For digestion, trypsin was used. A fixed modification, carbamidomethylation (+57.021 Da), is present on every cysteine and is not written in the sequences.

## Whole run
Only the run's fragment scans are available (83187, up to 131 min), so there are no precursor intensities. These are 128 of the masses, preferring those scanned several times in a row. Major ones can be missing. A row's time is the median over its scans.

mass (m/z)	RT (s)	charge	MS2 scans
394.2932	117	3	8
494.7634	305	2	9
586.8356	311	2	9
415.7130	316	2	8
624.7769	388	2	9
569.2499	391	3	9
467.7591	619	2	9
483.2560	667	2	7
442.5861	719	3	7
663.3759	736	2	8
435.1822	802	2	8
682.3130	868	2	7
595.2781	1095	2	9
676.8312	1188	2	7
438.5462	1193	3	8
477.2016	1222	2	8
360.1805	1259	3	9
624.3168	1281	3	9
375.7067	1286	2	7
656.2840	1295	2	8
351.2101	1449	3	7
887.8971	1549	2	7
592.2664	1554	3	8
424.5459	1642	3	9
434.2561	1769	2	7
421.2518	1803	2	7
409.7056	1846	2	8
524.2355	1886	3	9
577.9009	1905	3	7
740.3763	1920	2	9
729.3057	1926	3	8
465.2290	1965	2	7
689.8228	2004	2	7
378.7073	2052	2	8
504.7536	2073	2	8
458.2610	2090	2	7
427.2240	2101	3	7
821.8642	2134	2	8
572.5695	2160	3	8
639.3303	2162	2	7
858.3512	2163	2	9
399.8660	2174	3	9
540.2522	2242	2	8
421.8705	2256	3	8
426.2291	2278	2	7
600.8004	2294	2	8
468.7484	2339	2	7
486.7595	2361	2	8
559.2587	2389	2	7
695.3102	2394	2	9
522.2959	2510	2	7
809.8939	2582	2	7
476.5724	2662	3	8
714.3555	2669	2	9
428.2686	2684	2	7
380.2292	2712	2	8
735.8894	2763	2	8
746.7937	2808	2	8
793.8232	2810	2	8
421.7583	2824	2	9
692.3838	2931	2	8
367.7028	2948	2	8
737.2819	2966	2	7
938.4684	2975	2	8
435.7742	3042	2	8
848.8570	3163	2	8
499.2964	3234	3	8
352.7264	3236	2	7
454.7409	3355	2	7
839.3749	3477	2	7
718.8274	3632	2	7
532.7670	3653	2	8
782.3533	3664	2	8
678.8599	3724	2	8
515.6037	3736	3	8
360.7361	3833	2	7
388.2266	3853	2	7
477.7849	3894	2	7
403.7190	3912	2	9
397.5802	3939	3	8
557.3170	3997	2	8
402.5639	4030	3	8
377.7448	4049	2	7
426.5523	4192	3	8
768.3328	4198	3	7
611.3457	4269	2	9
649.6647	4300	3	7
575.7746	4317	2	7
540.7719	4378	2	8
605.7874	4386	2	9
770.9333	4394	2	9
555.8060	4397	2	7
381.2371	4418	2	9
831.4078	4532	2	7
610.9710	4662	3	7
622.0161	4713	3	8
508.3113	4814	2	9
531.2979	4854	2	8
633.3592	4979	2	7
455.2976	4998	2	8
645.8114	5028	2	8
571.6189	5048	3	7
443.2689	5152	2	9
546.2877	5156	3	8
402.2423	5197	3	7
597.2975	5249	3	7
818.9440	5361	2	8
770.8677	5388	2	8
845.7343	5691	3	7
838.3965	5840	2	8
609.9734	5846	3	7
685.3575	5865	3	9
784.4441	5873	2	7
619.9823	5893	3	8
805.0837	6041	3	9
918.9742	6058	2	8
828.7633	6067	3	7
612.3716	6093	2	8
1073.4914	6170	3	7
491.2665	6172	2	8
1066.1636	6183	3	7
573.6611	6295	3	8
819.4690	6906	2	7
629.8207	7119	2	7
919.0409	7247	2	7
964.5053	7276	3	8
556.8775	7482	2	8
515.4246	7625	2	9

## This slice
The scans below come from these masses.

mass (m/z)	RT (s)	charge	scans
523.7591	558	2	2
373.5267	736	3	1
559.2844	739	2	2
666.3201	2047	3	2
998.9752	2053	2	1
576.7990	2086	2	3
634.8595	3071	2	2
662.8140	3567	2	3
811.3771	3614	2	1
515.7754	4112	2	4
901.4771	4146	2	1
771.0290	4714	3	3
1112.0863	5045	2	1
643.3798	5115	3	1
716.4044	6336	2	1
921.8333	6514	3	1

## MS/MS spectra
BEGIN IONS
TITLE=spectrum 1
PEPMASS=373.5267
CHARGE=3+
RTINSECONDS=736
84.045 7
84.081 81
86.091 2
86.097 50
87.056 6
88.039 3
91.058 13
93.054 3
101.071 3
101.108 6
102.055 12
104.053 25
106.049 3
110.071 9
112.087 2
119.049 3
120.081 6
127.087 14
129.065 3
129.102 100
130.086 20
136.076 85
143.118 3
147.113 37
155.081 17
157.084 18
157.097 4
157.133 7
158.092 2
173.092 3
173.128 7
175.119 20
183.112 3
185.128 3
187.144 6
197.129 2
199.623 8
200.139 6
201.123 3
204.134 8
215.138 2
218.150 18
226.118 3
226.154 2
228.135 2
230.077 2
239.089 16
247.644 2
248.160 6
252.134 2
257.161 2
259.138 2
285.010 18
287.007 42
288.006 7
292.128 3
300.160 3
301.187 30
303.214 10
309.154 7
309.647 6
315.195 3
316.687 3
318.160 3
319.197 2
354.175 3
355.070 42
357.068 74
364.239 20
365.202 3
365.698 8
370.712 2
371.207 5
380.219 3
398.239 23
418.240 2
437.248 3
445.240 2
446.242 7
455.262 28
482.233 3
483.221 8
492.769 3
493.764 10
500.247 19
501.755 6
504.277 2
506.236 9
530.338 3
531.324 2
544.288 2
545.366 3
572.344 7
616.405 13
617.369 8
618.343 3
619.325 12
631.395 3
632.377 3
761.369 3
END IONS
Putative peptide: KQNEYGPPGK with an M+1 precursor
Probability correct: 99%
Not ruled out: none found
Annotation: 147.113 y1+ | 204.134 y2+ | 301.187 y3+ | 398.239 y4+ | 199.623 y4++ | 455.262 y5+ | 228.135 y5++ | 257.161 b2+ | 371.207 b3+ | 500.247 b4+ | 129.102 y1-H2O+ | 130.086 y1-NH3+ | 120.081 b2-H2O++ | 354.175 b3-NH3+ | 482.233 b4-H2O+ | 483.221 b4-NH3+ | 101.108 a1+ | 252.134 int(GPP) | 309.154 int(GPPG) | 84.045 immonium E-H2O | 84.081 immonium K-NH3 | 87.056 immonium N | 101.071 immonium Q | 102.055 immonium E | 136.076 immonium Y

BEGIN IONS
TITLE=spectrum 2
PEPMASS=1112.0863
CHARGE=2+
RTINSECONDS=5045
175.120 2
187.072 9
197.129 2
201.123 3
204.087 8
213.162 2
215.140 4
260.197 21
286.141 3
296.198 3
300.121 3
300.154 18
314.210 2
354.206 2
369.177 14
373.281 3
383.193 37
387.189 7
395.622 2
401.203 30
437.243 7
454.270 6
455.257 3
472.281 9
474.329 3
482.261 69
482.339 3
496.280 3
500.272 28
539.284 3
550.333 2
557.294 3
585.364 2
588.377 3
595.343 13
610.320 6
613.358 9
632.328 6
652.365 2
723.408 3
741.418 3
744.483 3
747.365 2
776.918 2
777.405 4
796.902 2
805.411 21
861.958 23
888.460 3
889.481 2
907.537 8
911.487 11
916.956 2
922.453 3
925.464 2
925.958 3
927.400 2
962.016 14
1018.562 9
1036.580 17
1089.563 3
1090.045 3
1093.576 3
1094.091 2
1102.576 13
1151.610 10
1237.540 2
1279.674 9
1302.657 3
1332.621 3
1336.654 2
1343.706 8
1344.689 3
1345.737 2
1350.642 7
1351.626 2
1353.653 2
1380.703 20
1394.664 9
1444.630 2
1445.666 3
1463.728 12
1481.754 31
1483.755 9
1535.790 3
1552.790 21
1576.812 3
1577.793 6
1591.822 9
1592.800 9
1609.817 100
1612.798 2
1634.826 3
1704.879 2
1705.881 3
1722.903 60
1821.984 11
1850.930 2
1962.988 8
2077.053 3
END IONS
Putative peptide: GEITVIGATTQDEYRNTILK with an M+1 precursor
Probability correct: 99%
Not ruled out: none found
Annotation: 260.197 y2+ | 373.281 y3+ | 474.329 y4+ | 588.377 y5+ | 744.483 y6+ | 907.537 y7+ | 1036.580 y8+ | 1151.610 y9+ | 1279.674 y10+ | 1380.703 y11+ | 1481.754 y12+ | 1552.790 y13+ | 1609.817 y14+ | 805.411 y14++ | 1722.903 y15+ | 861.958 y15++ | 1821.984 y16+ | 911.487 y16++ | 962.016 y17++ | 1018.562 y18++ | 187.072 b2+ | 300.154 b3+ | 401.203 b4+ | 500.272 b5+ | 613.358 b6+ | 741.418 b8+ | 1634.826 b15+ | 925.464 b17++ | 1962.988 b18+ | 1463.728 y12-H2O+ | 1535.790 y13-NH3+ | 1591.822 y14-H2O+ | 1592.800 y14-NH3+ | 796.902 y14-NH3++ | 1704.879 y15-H2O+ | 1705.881 y15-NH3+ | 383.193 b4-H2O+ | 482.261 b5-H2O+ | 595.343 b6-H2O+ | 652.365 b7-H2O+ | 723.408 b8-H2O+ | 472.281 a5+ | 585.364 a6+ | 1102.576 prec-H2O++ | 197.129 int(IT-H2O) | 201.123 int(TV) | 213.162 int(VI) | 215.140 int(IT) | 296.198 int(ITV-H2O) | 314.210 int(ITV) | 925.958 b17++ isotope

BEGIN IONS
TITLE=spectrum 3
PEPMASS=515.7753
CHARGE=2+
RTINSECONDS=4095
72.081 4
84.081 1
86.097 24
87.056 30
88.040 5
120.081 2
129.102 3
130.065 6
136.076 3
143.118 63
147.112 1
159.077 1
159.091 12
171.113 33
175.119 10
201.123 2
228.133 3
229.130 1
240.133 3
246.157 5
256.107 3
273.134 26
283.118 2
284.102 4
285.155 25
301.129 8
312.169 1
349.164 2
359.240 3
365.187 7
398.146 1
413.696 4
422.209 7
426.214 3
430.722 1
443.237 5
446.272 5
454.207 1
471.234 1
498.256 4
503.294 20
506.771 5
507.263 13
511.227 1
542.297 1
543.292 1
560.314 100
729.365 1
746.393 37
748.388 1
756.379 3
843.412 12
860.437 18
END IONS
Putative peptide: GLNWGGSLAR
Probability correct: 99%
Not ruled out: none found
Annotation: 175.119 y1+ | 246.157 y2+ | 359.240 y3+ | 446.272 y4+ | 503.294 y5+ | 560.314 y6+ | 746.393 y7+ | 860.437 y8+ | 430.722 y8++ | 171.113 b2+ | 285.155 b3+ | 471.234 b4+ | 229.130 y2-NH3+ | 543.292 y6-NH3+ | 729.365 y7-NH3+ | 365.187 y7-NH3++ | 843.412 y8-NH3+ | 422.209 y8-NH3++ | 454.207 b4-NH3+ | 511.227 b5-NH3+ | 143.118 a2+ | 443.237 a4+ | 506.771 prec-H2O++ | 507.263 prec-NH3++ | 201.123 int(SL) | 228.133 int(LN) | 273.134 int(NW-CO) | 301.129 int(NW) | 86.097 immonium L/I | 87.056 immonium N | 159.091 immonium W

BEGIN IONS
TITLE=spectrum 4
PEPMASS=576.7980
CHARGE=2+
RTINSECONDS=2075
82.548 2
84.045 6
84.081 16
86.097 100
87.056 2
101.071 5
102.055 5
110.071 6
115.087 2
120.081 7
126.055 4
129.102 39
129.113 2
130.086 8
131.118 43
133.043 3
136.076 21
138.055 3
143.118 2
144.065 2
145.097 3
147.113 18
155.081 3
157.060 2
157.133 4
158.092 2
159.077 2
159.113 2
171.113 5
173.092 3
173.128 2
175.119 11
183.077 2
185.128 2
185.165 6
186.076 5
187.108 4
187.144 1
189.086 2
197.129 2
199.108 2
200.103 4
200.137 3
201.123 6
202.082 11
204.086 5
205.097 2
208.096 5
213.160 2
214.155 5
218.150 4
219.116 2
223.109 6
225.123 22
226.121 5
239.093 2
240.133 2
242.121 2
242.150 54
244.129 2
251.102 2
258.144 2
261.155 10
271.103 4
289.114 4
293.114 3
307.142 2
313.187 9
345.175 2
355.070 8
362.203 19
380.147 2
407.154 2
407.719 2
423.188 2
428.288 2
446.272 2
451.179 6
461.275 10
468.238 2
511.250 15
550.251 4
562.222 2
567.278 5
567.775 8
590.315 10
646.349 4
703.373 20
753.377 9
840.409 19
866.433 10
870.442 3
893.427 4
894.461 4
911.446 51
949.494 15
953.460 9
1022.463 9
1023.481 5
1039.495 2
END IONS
Putative peptide: LQASYEVTNK
Probability correct: 99%
Not ruled out: none found
Annotation: 147.113 y1+ | 261.155 y2+ | 362.203 y3+ | 461.275 y4+ | 590.315 y5+ | 753.377 y6+ | 840.409 y7+ | 911.446 y8+ | 1039.495 y9+ | 242.150 b2+ | 313.187 b3+ | 129.102 y1-H2O+ | 130.086 y1-NH3+ | 244.129 y2-NH3+ | 345.175 y3-NH3+ | 893.427 y8-H2O+ | 511.250 y9-H2O++ | 225.123 b2-NH3+ | 214.155 a2+ | 159.077 int(AS) | 173.128 int(VT-CO) | 200.103 int(QA) | 201.123 int(VT) | 223.109 int(SY-CO) | 251.102 int(SY) | 293.114 int(YE) | 380.147 int(SYE) | 451.179 int(ASYE) | 84.045 immonium E-H2O | 84.081 immonium K-NH3 | 86.097 immonium L/I | 87.056 immonium N | 101.071 immonium Q | 102.055 immonium E | 136.076 immonium Y

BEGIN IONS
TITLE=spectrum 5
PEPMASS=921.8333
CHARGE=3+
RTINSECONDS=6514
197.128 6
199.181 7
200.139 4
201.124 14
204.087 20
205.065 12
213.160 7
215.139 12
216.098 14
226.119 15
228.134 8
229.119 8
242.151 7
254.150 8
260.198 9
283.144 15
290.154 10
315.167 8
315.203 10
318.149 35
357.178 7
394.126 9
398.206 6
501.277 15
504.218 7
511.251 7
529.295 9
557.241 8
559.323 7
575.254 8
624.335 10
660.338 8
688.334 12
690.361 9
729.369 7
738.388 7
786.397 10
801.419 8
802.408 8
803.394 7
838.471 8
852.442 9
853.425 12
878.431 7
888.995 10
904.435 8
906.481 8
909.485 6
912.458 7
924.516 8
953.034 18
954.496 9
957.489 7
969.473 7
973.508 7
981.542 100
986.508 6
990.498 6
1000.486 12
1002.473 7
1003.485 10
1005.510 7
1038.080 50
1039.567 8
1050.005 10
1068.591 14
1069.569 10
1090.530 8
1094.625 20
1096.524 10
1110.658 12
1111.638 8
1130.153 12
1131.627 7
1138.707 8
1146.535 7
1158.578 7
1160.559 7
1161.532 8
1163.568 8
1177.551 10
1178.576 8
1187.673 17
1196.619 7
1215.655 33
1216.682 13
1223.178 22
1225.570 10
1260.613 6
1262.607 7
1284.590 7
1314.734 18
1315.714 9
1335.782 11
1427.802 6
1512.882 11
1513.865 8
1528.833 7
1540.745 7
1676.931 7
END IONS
Putative peptide: MGIADSLLGGATYSTADTVRPALQLIK with an M+1 precursor
Probability correct: 90%
Not ruled out: none found
Annotation: 260.198 y2+ | 1512.882 y14+ | 838.471 y15++ | 888.995 y16++ | 924.516 y17++ | 953.034 y18++ | 981.542 y19++ | 1038.080 y20++ | 1094.625 y21++ | 575.254 b6+ | 688.334 b7+ | 801.419 b8+ | 986.508 b11+ | 557.241 b6-H2O+ | 660.338 a7+ | 228.134 int(LGG) | 242.151 int(GIA) | 357.178 int(GIAD)

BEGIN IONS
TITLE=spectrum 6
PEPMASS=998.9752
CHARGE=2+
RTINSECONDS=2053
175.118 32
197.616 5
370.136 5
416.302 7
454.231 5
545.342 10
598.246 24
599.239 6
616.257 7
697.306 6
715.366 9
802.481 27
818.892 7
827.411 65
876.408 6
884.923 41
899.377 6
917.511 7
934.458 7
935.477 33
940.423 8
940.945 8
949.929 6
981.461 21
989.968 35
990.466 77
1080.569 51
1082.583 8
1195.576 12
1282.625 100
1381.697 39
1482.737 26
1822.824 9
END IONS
Putative peptide: VEDGNTVSDYDKEEIKR
Probability correct: 99%
Not ruled out: none found
Annotation: 175.118 y1+ | 416.302 y3+ | 545.342 y4+ | 802.481 y6+ | 917.511 y7+ | 1080.569 y8+ | 1195.576 y9+ | 1282.625 y10+ | 1381.697 y11+ | 1482.737 y12+ | 827.411 y14++ | 884.923 y15++ | 616.257 b6+ | 1822.824 b16+ | 818.892 y14-NH3++ | 876.408 y15-NH3++ | 940.423 y16-H2O++ | 940.945 y16-NH3++ | 598.246 b6-H2O+ | 599.239 b6-NH3+ | 697.306 b7-H2O+ | 899.377 b9-H2O+ | 989.968 prec-H2O++ | 990.466 prec-NH3++

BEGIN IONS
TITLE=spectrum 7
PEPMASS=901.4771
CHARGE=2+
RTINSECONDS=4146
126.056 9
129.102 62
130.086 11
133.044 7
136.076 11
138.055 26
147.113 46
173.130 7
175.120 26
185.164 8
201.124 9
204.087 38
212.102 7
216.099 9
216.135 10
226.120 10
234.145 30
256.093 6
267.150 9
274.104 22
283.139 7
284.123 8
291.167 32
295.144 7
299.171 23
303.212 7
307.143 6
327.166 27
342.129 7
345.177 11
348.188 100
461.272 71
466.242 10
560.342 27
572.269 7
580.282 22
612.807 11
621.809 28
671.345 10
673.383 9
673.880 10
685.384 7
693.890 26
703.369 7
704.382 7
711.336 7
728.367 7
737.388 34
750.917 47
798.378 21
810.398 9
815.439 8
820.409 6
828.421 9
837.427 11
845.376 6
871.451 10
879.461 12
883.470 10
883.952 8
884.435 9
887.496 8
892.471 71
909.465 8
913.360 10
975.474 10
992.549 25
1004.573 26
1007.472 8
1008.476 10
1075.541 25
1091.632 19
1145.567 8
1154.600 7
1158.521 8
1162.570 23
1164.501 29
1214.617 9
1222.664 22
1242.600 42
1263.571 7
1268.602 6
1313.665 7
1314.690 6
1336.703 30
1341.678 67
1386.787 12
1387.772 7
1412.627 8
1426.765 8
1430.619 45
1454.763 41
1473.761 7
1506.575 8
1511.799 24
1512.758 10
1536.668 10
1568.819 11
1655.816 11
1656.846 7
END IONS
Putative peptide: ATENPERPFTVVLGGSK
Probability correct: 99%
Not ruled out: none found
Annotation: 147.113 y1+ | 234.145 y2+ | 291.167 y3+ | 348.188 y4+ | 461.272 y5+ | 560.342 y6+ | 1004.573 y10+ | 1386.787 y13+ | 693.890 y13++ | 750.917 y14++ | 815.439 y15++ | 798.378 b7+ | 572.269 b10++ | 1242.600 b11+ | 621.809 b11++ | 1341.678 b12+ | 671.345 b12++ | 1454.763 b13+ | 1511.799 b14+ | 1568.819 b15+ | 1655.816 b16+ | 828.421 b16++ | 129.102 y1-H2O+ | 130.086 y1-NH3+ | 216.135 y2-H2O+ | 685.384 y13-NH3++ | 284.123 b3-H2O+ | 612.807 b11-H2O++ | 1214.617 a11+ | 1426.765 a13+ | 892.471 prec-H2O++ | 173.130 int(TV-CO) | 201.124 int(TV) | 212.102 int(NP)

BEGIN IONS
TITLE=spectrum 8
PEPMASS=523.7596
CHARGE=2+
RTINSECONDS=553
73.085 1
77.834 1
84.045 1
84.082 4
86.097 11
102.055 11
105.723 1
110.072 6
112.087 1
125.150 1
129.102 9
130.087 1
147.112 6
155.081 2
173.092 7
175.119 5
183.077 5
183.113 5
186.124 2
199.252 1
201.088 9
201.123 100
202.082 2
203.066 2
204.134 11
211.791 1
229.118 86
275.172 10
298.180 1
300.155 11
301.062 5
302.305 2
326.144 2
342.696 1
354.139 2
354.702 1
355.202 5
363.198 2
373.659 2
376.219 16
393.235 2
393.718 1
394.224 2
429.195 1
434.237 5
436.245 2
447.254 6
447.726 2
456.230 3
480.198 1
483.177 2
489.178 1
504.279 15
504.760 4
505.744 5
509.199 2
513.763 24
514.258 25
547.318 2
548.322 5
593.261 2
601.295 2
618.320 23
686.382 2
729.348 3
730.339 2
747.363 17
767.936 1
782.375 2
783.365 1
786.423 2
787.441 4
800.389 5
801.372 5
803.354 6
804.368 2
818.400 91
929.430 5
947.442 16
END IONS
Putative peptide: VEAENGATAGK
Probability correct: 99%
Not ruled out: none found
Annotation: 147.112 y1+ | 204.134 y2+ | 275.172 y3+ | 376.219 y4+ | 447.254 y5+ | 504.279 y6+ | 618.320 y7+ | 747.363 y8+ | 818.400 y9+ | 947.442 y10+ | 229.118 b2+ | 300.155 b3+ | 429.195 b4+ | 129.102 y1-H2O+ | 130.087 y1-NH3+ | 186.124 y2-H2O+ | 601.295 y7-NH3+ | 729.348 y8-H2O+ | 730.339 y8-NH3+ | 800.389 y9-H2O+ | 801.372 y9-NH3+ | 929.430 y10-H2O+ | 201.123 a2+ | 155.081 int(AT-H2O) | 173.092 int(AT) | 183.077 int(EA-H2O) | 201.088 int(EA) | 84.045 immonium E-H2O | 84.082 immonium K-NH3 | 102.055 immonium E

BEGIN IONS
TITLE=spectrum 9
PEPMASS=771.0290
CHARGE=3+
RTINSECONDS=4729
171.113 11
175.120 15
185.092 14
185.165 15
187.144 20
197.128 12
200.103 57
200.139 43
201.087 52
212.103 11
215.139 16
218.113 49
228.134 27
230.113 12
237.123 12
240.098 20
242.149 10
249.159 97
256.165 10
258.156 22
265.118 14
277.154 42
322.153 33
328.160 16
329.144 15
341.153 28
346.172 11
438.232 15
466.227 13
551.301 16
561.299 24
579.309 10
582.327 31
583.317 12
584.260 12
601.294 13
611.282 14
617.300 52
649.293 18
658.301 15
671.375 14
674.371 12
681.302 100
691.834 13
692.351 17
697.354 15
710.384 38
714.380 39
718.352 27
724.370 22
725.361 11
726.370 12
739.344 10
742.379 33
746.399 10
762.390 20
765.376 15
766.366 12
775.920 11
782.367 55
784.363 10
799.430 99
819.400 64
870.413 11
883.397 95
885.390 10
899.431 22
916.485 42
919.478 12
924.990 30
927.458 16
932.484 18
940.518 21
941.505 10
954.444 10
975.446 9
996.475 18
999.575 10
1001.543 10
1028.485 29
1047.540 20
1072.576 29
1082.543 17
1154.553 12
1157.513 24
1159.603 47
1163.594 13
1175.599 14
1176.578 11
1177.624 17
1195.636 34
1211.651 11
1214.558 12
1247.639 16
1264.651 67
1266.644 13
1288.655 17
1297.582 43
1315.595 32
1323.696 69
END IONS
Putative peptide: NISVHGYQEEGTITTPFDM(+15.99)R
Probability correct: 99%
Not ruled out: none found
Annotation: 175.120 y1+ | 322.153 y2+ | 584.260 y4+ | 681.302 y5+ | 341.153 y5++ | 883.397 y7+ | 996.475 y8+ | 1154.553 y10+ | 228.134 b2+ | 551.301 b5+ | 899.431 b8+ | 1028.485 b9+ | 1157.513 b10+ | 1214.558 b11+ | 1315.595 b12+ | 658.301 b12++ | 765.376 b14++ | 258.156 y2-CH4SO+ | 718.352 y6-CH4SO+ | 819.400 y7-CH4SO+ | 932.484 y8-CH4SO+ | 1297.582 b12-H2O+ | 649.293 b12-H2O++ | 200.139 a2+

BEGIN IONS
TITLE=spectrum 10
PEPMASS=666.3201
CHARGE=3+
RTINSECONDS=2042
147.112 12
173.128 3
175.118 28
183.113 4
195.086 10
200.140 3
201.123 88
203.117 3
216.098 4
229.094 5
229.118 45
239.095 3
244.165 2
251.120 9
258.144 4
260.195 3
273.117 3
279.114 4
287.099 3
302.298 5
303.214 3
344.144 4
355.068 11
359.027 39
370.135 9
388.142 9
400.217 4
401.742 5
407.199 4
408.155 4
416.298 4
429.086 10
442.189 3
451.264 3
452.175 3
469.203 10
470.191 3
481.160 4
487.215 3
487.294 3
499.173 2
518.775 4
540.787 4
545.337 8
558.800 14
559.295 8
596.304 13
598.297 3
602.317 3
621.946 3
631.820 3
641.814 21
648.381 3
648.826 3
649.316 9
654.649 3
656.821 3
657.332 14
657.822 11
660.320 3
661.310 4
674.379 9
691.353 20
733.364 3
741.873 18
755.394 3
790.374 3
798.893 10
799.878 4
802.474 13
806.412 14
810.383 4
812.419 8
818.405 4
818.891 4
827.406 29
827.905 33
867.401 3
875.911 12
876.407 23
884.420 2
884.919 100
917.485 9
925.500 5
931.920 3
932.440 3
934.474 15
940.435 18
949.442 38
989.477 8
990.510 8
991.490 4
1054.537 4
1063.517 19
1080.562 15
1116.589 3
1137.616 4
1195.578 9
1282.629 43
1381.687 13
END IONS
The same neutral mass as scan 6, in a different charge state and at about the same time. Recurring here: scan 6's y4+, y6+, y8+, y9+, y10+, y11+, y14++ and y15++.
Putative peptide: VEDGNTVSDYDKEEIKR
Probability correct: 99%
Not ruled out: none found
Annotation: 175.118 y1+ | 303.214 y2+ | 416.298 y3+ | 545.337 y4+ | 674.379 y5+ | 802.474 y6+ | 401.742 y6++ | 1080.562 y8+ | 540.787 y8++ | 1195.578 y9+ | 598.297 y9++ | 1282.629 y10+ | 641.814 y10++ | 1381.687 y11+ | 691.353 y11++ | 741.873 y12++ | 798.893 y13++ | 827.406 y14++ | 884.919 y15++ | 949.442 y16++ | 229.118 b2+ | 344.144 b3+ | 200.140 y3-NH3++ | 733.364 y12-NH3++ | 790.374 y13-NH3++ | 818.405 y14-H2O++ | 818.891 y14-NH3++ | 875.911 y15-H2O++ | 876.407 y15-NH3++ | 940.435 y16-H2O++ | 201.123 a2+ | 660.320 prec-H2O+++ | 216.098 int(NT) | 258.144 int(KE) | 273.117 int(GNT) | 287.099 int(DGN) | 388.142 int(DGNT) | 827.905 y14++ isotope

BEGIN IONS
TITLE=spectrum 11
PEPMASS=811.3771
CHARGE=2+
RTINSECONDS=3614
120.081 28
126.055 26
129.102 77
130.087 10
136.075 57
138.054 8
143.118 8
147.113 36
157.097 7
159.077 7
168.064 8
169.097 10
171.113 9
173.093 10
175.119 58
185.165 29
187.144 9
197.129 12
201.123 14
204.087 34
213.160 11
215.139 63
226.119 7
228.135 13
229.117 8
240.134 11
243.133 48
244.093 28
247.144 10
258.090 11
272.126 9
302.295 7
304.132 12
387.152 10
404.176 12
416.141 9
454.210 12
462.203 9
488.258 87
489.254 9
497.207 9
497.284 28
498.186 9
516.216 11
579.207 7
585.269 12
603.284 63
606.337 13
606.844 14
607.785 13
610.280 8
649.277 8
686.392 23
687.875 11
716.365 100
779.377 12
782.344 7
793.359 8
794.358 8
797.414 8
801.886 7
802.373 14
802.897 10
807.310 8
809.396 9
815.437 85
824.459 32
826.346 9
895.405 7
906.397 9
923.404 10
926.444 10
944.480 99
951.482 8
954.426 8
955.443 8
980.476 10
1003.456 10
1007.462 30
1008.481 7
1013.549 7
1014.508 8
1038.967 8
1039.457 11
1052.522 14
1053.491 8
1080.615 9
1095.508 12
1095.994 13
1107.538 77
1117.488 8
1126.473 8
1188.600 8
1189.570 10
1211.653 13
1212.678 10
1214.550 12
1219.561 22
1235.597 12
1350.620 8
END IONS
Putative peptide: unidentified

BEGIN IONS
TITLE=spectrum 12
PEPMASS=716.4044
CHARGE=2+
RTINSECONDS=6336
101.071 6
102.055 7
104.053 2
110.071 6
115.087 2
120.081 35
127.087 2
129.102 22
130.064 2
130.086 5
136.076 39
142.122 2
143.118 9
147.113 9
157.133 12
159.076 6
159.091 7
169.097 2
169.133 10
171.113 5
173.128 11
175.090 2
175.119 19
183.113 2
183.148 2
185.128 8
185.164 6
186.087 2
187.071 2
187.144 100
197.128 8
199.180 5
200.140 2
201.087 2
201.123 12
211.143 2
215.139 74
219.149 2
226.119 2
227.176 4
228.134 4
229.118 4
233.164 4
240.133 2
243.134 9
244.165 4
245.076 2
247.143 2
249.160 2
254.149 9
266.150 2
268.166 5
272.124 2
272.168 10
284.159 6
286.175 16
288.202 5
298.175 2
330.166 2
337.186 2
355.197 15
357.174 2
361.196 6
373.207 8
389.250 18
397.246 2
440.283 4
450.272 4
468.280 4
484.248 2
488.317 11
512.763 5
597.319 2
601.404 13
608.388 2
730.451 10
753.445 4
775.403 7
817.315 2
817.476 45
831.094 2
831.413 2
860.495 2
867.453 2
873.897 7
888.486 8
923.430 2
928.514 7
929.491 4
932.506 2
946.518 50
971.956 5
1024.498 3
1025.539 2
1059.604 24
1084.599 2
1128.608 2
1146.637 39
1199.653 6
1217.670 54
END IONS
Putative peptide: TLASLESELVTIR
Probability correct: 99%
Not ruled out: none found
Annotation: 175.119 y1+ | 288.202 y2+ | 389.250 y3+ | 488.317 y4+ | 601.404 y5+ | 730.451 y6+ | 817.476 y7+ | 946.518 y8+ | 1059.604 y9+ | 1146.637 y10+ | 1217.670 y11+ | 215.139 b2+ | 286.175 b3+ | 373.207 b4+ | 831.413 b8+ | 928.514 y8-H2O+ | 929.491 y8-NH3+ | 1199.653 y11-H2O+ | 197.128 b2-H2O+ | 268.166 b3-H2O+ | 355.197 b4-H2O+ | 468.280 b5-H2O+ | 597.319 b6-H2O+ | 187.144 a2+ | 157.133 int(LA-CO) | 159.076 int(AS) | 173.128 int(SL-CO) | 183.113 int(SL-H2O) | 185.128 int(LA) | 201.123 int(SL) | 243.134 int(LE) | 330.166 int(SLE) | 102.055 immonium E

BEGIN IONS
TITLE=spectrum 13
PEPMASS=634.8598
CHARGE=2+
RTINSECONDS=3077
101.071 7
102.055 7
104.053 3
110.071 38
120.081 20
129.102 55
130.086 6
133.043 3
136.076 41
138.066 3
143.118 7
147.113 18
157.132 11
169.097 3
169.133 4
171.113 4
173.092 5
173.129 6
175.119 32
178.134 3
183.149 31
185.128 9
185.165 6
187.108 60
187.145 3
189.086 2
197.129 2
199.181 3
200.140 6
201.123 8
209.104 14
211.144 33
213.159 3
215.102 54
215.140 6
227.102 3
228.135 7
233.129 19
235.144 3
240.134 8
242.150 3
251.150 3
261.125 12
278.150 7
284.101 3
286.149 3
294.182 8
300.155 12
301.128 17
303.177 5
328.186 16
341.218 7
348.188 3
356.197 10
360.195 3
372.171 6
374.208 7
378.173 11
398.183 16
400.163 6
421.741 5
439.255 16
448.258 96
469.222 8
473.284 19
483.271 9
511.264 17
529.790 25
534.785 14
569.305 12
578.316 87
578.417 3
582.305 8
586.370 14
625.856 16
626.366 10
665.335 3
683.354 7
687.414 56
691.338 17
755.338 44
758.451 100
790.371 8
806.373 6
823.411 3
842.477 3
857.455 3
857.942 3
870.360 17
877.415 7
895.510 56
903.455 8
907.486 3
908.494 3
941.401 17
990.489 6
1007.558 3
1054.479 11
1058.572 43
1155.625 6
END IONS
Putative peptide: LPYHATLGIQR
Probability correct: 99%
Not ruled out: none found
Annotation: 175.119 y1+ | 303.177 y2+ | 473.284 y4+ | 586.370 y5+ | 687.414 y6+ | 758.451 y7+ | 895.510 y8+ | 448.258 y8++ | 1058.572 y9+ | 529.790 y9++ | 1155.625 y10+ | 578.316 y10++ | 211.144 b2+ | 374.208 b3+ | 511.264 b4+ | 582.305 b5+ | 683.354 b6+ | 286.149 y2-NH3+ | 439.255 y8-H2O++ | 356.197 b3-H2O+ | 665.335 b6-H2O+ | 183.149 a2+ | 483.271 a4+ | 625.856 prec-H2O++ | 143.118 int(LG-CO) | 171.113 int(LG) | 173.092 int(AT) | 187.145 int(TL-CO) | 197.129 int(TL-H2O) | 209.104 int(HA) | 215.140 int(TL) | 233.129 int(PY-CO) | 242.150 int(IQ) | 261.125 int(PY) | 301.128 int(YH) | 398.183 int(PYH) | 469.222 int(PYHA) | 101.071 immonium Q | 110.071 immonium H | 136.076 immonium Y
Apparently also in the isolation window: DVLADPM(+15.99)YNSK (2+, m/z 634.80): 147.113 y1+ | 215.102 b2+ | 328.186 b3+ | 348.188 y3+ | 755.338 y6+ | 870.360 y7+ | 941.401 y8+

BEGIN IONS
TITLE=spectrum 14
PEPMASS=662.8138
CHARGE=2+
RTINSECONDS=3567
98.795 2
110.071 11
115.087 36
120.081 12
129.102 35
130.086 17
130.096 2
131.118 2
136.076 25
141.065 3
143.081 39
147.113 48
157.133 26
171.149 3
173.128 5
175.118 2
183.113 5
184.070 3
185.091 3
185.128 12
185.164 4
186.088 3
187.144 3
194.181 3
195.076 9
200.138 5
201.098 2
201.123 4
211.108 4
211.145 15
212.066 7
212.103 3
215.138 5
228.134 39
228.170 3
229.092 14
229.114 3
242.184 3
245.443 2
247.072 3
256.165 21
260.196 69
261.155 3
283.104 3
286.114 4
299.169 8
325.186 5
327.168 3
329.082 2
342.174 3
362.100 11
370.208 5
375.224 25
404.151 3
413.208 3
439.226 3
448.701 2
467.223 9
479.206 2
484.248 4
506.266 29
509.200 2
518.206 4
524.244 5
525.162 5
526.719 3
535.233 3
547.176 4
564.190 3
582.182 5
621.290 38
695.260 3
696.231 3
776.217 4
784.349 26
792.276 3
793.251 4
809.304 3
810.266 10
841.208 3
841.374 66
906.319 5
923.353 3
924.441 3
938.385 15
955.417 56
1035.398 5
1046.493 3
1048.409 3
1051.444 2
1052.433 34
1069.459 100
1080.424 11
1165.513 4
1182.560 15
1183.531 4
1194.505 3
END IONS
Putative peptide: AAINNGYDMDIK
Probability correct: 99%
Not ruled out: none found
Annotation: 147.113 y1+ | 260.196 y2+ | 375.224 y3+ | 506.266 y4+ | 621.290 y5+ | 784.349 y6+ | 841.374 y7+ | 955.417 y8+ | 1069.459 y9+ | 535.233 y9++ | 143.081 b2+ | 256.165 b3+ | 370.208 b4+ | 484.248 b5+ | 129.102 y1-H2O+ | 130.086 y1-NH3+ | 242.184 y2-H2O+ | 938.385 y8-NH3+ | 1051.444 y9-H2O+ | 1052.433 y9-NH3+ | 526.719 y9-NH3++ | 1165.513 y10-NH3+ | 467.223 b5-NH3+ | 524.244 b6-NH3+ | 1048.409 b10-NH3+ | 115.087 a2+ | 228.170 a3+ | 157.133 int(AI-CO) | 185.128 int(AI) | 200.138 int(IN-CO) | 201.098 int(NN-CO) | 228.134 int(IN) | 229.092 int(NN) | 286.114 int(NNG) | 299.169 int(AIN) | 342.174 int(INN) | 362.100 int(DMD) | 525.162 int(YDMD) | 136.076 immonium Y

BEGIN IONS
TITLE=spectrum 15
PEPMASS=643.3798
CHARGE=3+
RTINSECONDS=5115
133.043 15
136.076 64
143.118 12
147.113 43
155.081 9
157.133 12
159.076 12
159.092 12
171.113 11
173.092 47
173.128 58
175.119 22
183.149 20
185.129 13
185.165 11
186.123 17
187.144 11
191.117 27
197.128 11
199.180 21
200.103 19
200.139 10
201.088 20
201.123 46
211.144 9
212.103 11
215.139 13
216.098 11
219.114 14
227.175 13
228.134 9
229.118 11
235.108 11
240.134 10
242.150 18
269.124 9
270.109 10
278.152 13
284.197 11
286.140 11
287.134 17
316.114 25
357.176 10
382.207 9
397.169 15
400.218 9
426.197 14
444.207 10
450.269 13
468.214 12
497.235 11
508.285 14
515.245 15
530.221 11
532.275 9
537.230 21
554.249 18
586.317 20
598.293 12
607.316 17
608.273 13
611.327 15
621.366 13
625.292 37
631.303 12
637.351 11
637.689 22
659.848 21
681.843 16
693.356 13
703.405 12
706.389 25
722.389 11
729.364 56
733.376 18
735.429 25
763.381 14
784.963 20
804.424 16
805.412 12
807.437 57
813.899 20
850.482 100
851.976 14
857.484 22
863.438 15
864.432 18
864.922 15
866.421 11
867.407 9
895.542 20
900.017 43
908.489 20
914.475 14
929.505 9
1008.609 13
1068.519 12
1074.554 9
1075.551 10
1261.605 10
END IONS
Putative peptide: KVMVALREPSLGPVFGVK with an M+1 precursor
Probability correct: 80%
Not ruled out: something unlisted - 20%
Annotation: 147.113 y1+ | 450.269 y4+ | 735.429 y14++ | 784.963 y15++ | 850.482 y16++ | 900.017 y17++ | 211.144 b2-NH3+

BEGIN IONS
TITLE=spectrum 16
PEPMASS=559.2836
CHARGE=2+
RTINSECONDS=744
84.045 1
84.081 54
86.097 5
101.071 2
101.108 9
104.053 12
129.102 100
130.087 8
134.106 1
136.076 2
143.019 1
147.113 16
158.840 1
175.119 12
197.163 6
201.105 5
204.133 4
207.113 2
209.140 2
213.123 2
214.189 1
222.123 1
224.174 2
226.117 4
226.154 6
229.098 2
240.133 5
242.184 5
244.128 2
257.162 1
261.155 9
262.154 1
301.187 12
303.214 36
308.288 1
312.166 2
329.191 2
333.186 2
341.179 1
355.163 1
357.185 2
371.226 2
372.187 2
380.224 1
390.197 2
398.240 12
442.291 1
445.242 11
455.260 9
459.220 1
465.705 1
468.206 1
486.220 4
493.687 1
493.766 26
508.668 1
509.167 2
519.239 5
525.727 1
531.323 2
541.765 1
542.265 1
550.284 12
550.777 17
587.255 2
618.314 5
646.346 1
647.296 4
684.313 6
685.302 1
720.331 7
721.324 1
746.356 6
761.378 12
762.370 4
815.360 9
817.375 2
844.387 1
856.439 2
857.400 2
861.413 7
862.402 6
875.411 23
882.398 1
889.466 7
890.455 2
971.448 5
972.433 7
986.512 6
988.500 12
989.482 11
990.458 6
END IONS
Putative peptide: KQNEYGPPGK
Probability correct: 99%
Not ruled out: none found
Annotation: 147.113 y1+ | 204.133 y2+ | 301.187 y3+ | 398.240 y4+ | 455.260 y5+ | 618.314 y6+ | 861.413 y8+ | 989.482 y9+ | 257.162 b2+ | 720.331 b6+ | 817.375 b7+ | 971.448 b9+ | 129.102 y1-H2O+ | 130.087 y1-NH3+ | 844.387 y8-NH3+ | 972.433 y9-NH3+ | 240.133 b2-NH3+ | 101.108 a1+ | 550.284 prec-H2O++ | 550.777 prec-NH3++ | 84.045 immonium E-H2O | 84.081 immonium K-NH3 | 101.071 immonium Q | 136.076 immonium Y
Apparently also in the isolation window: KIEVQEENK (2+, m/z 558.80): 242.184 b2+ | 261.155 y2+ | 371.226 b3+ | 390.197 y3+ | 519.239 y4+ | 647.296 y5+ | 856.439 b7+ | 875.411 y7+ | 988.500 y8+

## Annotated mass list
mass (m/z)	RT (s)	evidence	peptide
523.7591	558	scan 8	VEAENGATAGK
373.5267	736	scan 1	KQNEYGPPGK with an M+1 precursor
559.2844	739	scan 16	KQNEYGPPGK
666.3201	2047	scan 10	VEDGNTVSDYDKEEIKR
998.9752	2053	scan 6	VEDGNTVSDYDKEEIKR
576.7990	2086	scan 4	LQASYEVTNK
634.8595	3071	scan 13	LPYHATLGIQR
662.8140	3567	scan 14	AAINNGYDMDIK
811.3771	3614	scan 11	unlabelled
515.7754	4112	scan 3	GLNWGGSLAR
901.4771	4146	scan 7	ATENPERPFTVVLGGSK
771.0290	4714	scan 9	NISVHGYQEEGTITTPFDM(+15.99)R
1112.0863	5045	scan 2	GEITVIGATTQDEYRNTILK with an M+1 precursor
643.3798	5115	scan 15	KVMVALREPSLGPVFGVK with an M+1 precursor (uncertain)
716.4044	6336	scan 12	TLASLESELVTIR
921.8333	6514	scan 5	MGIADSLLGGATYSTADTVRPALQLIK with an M+1 precursor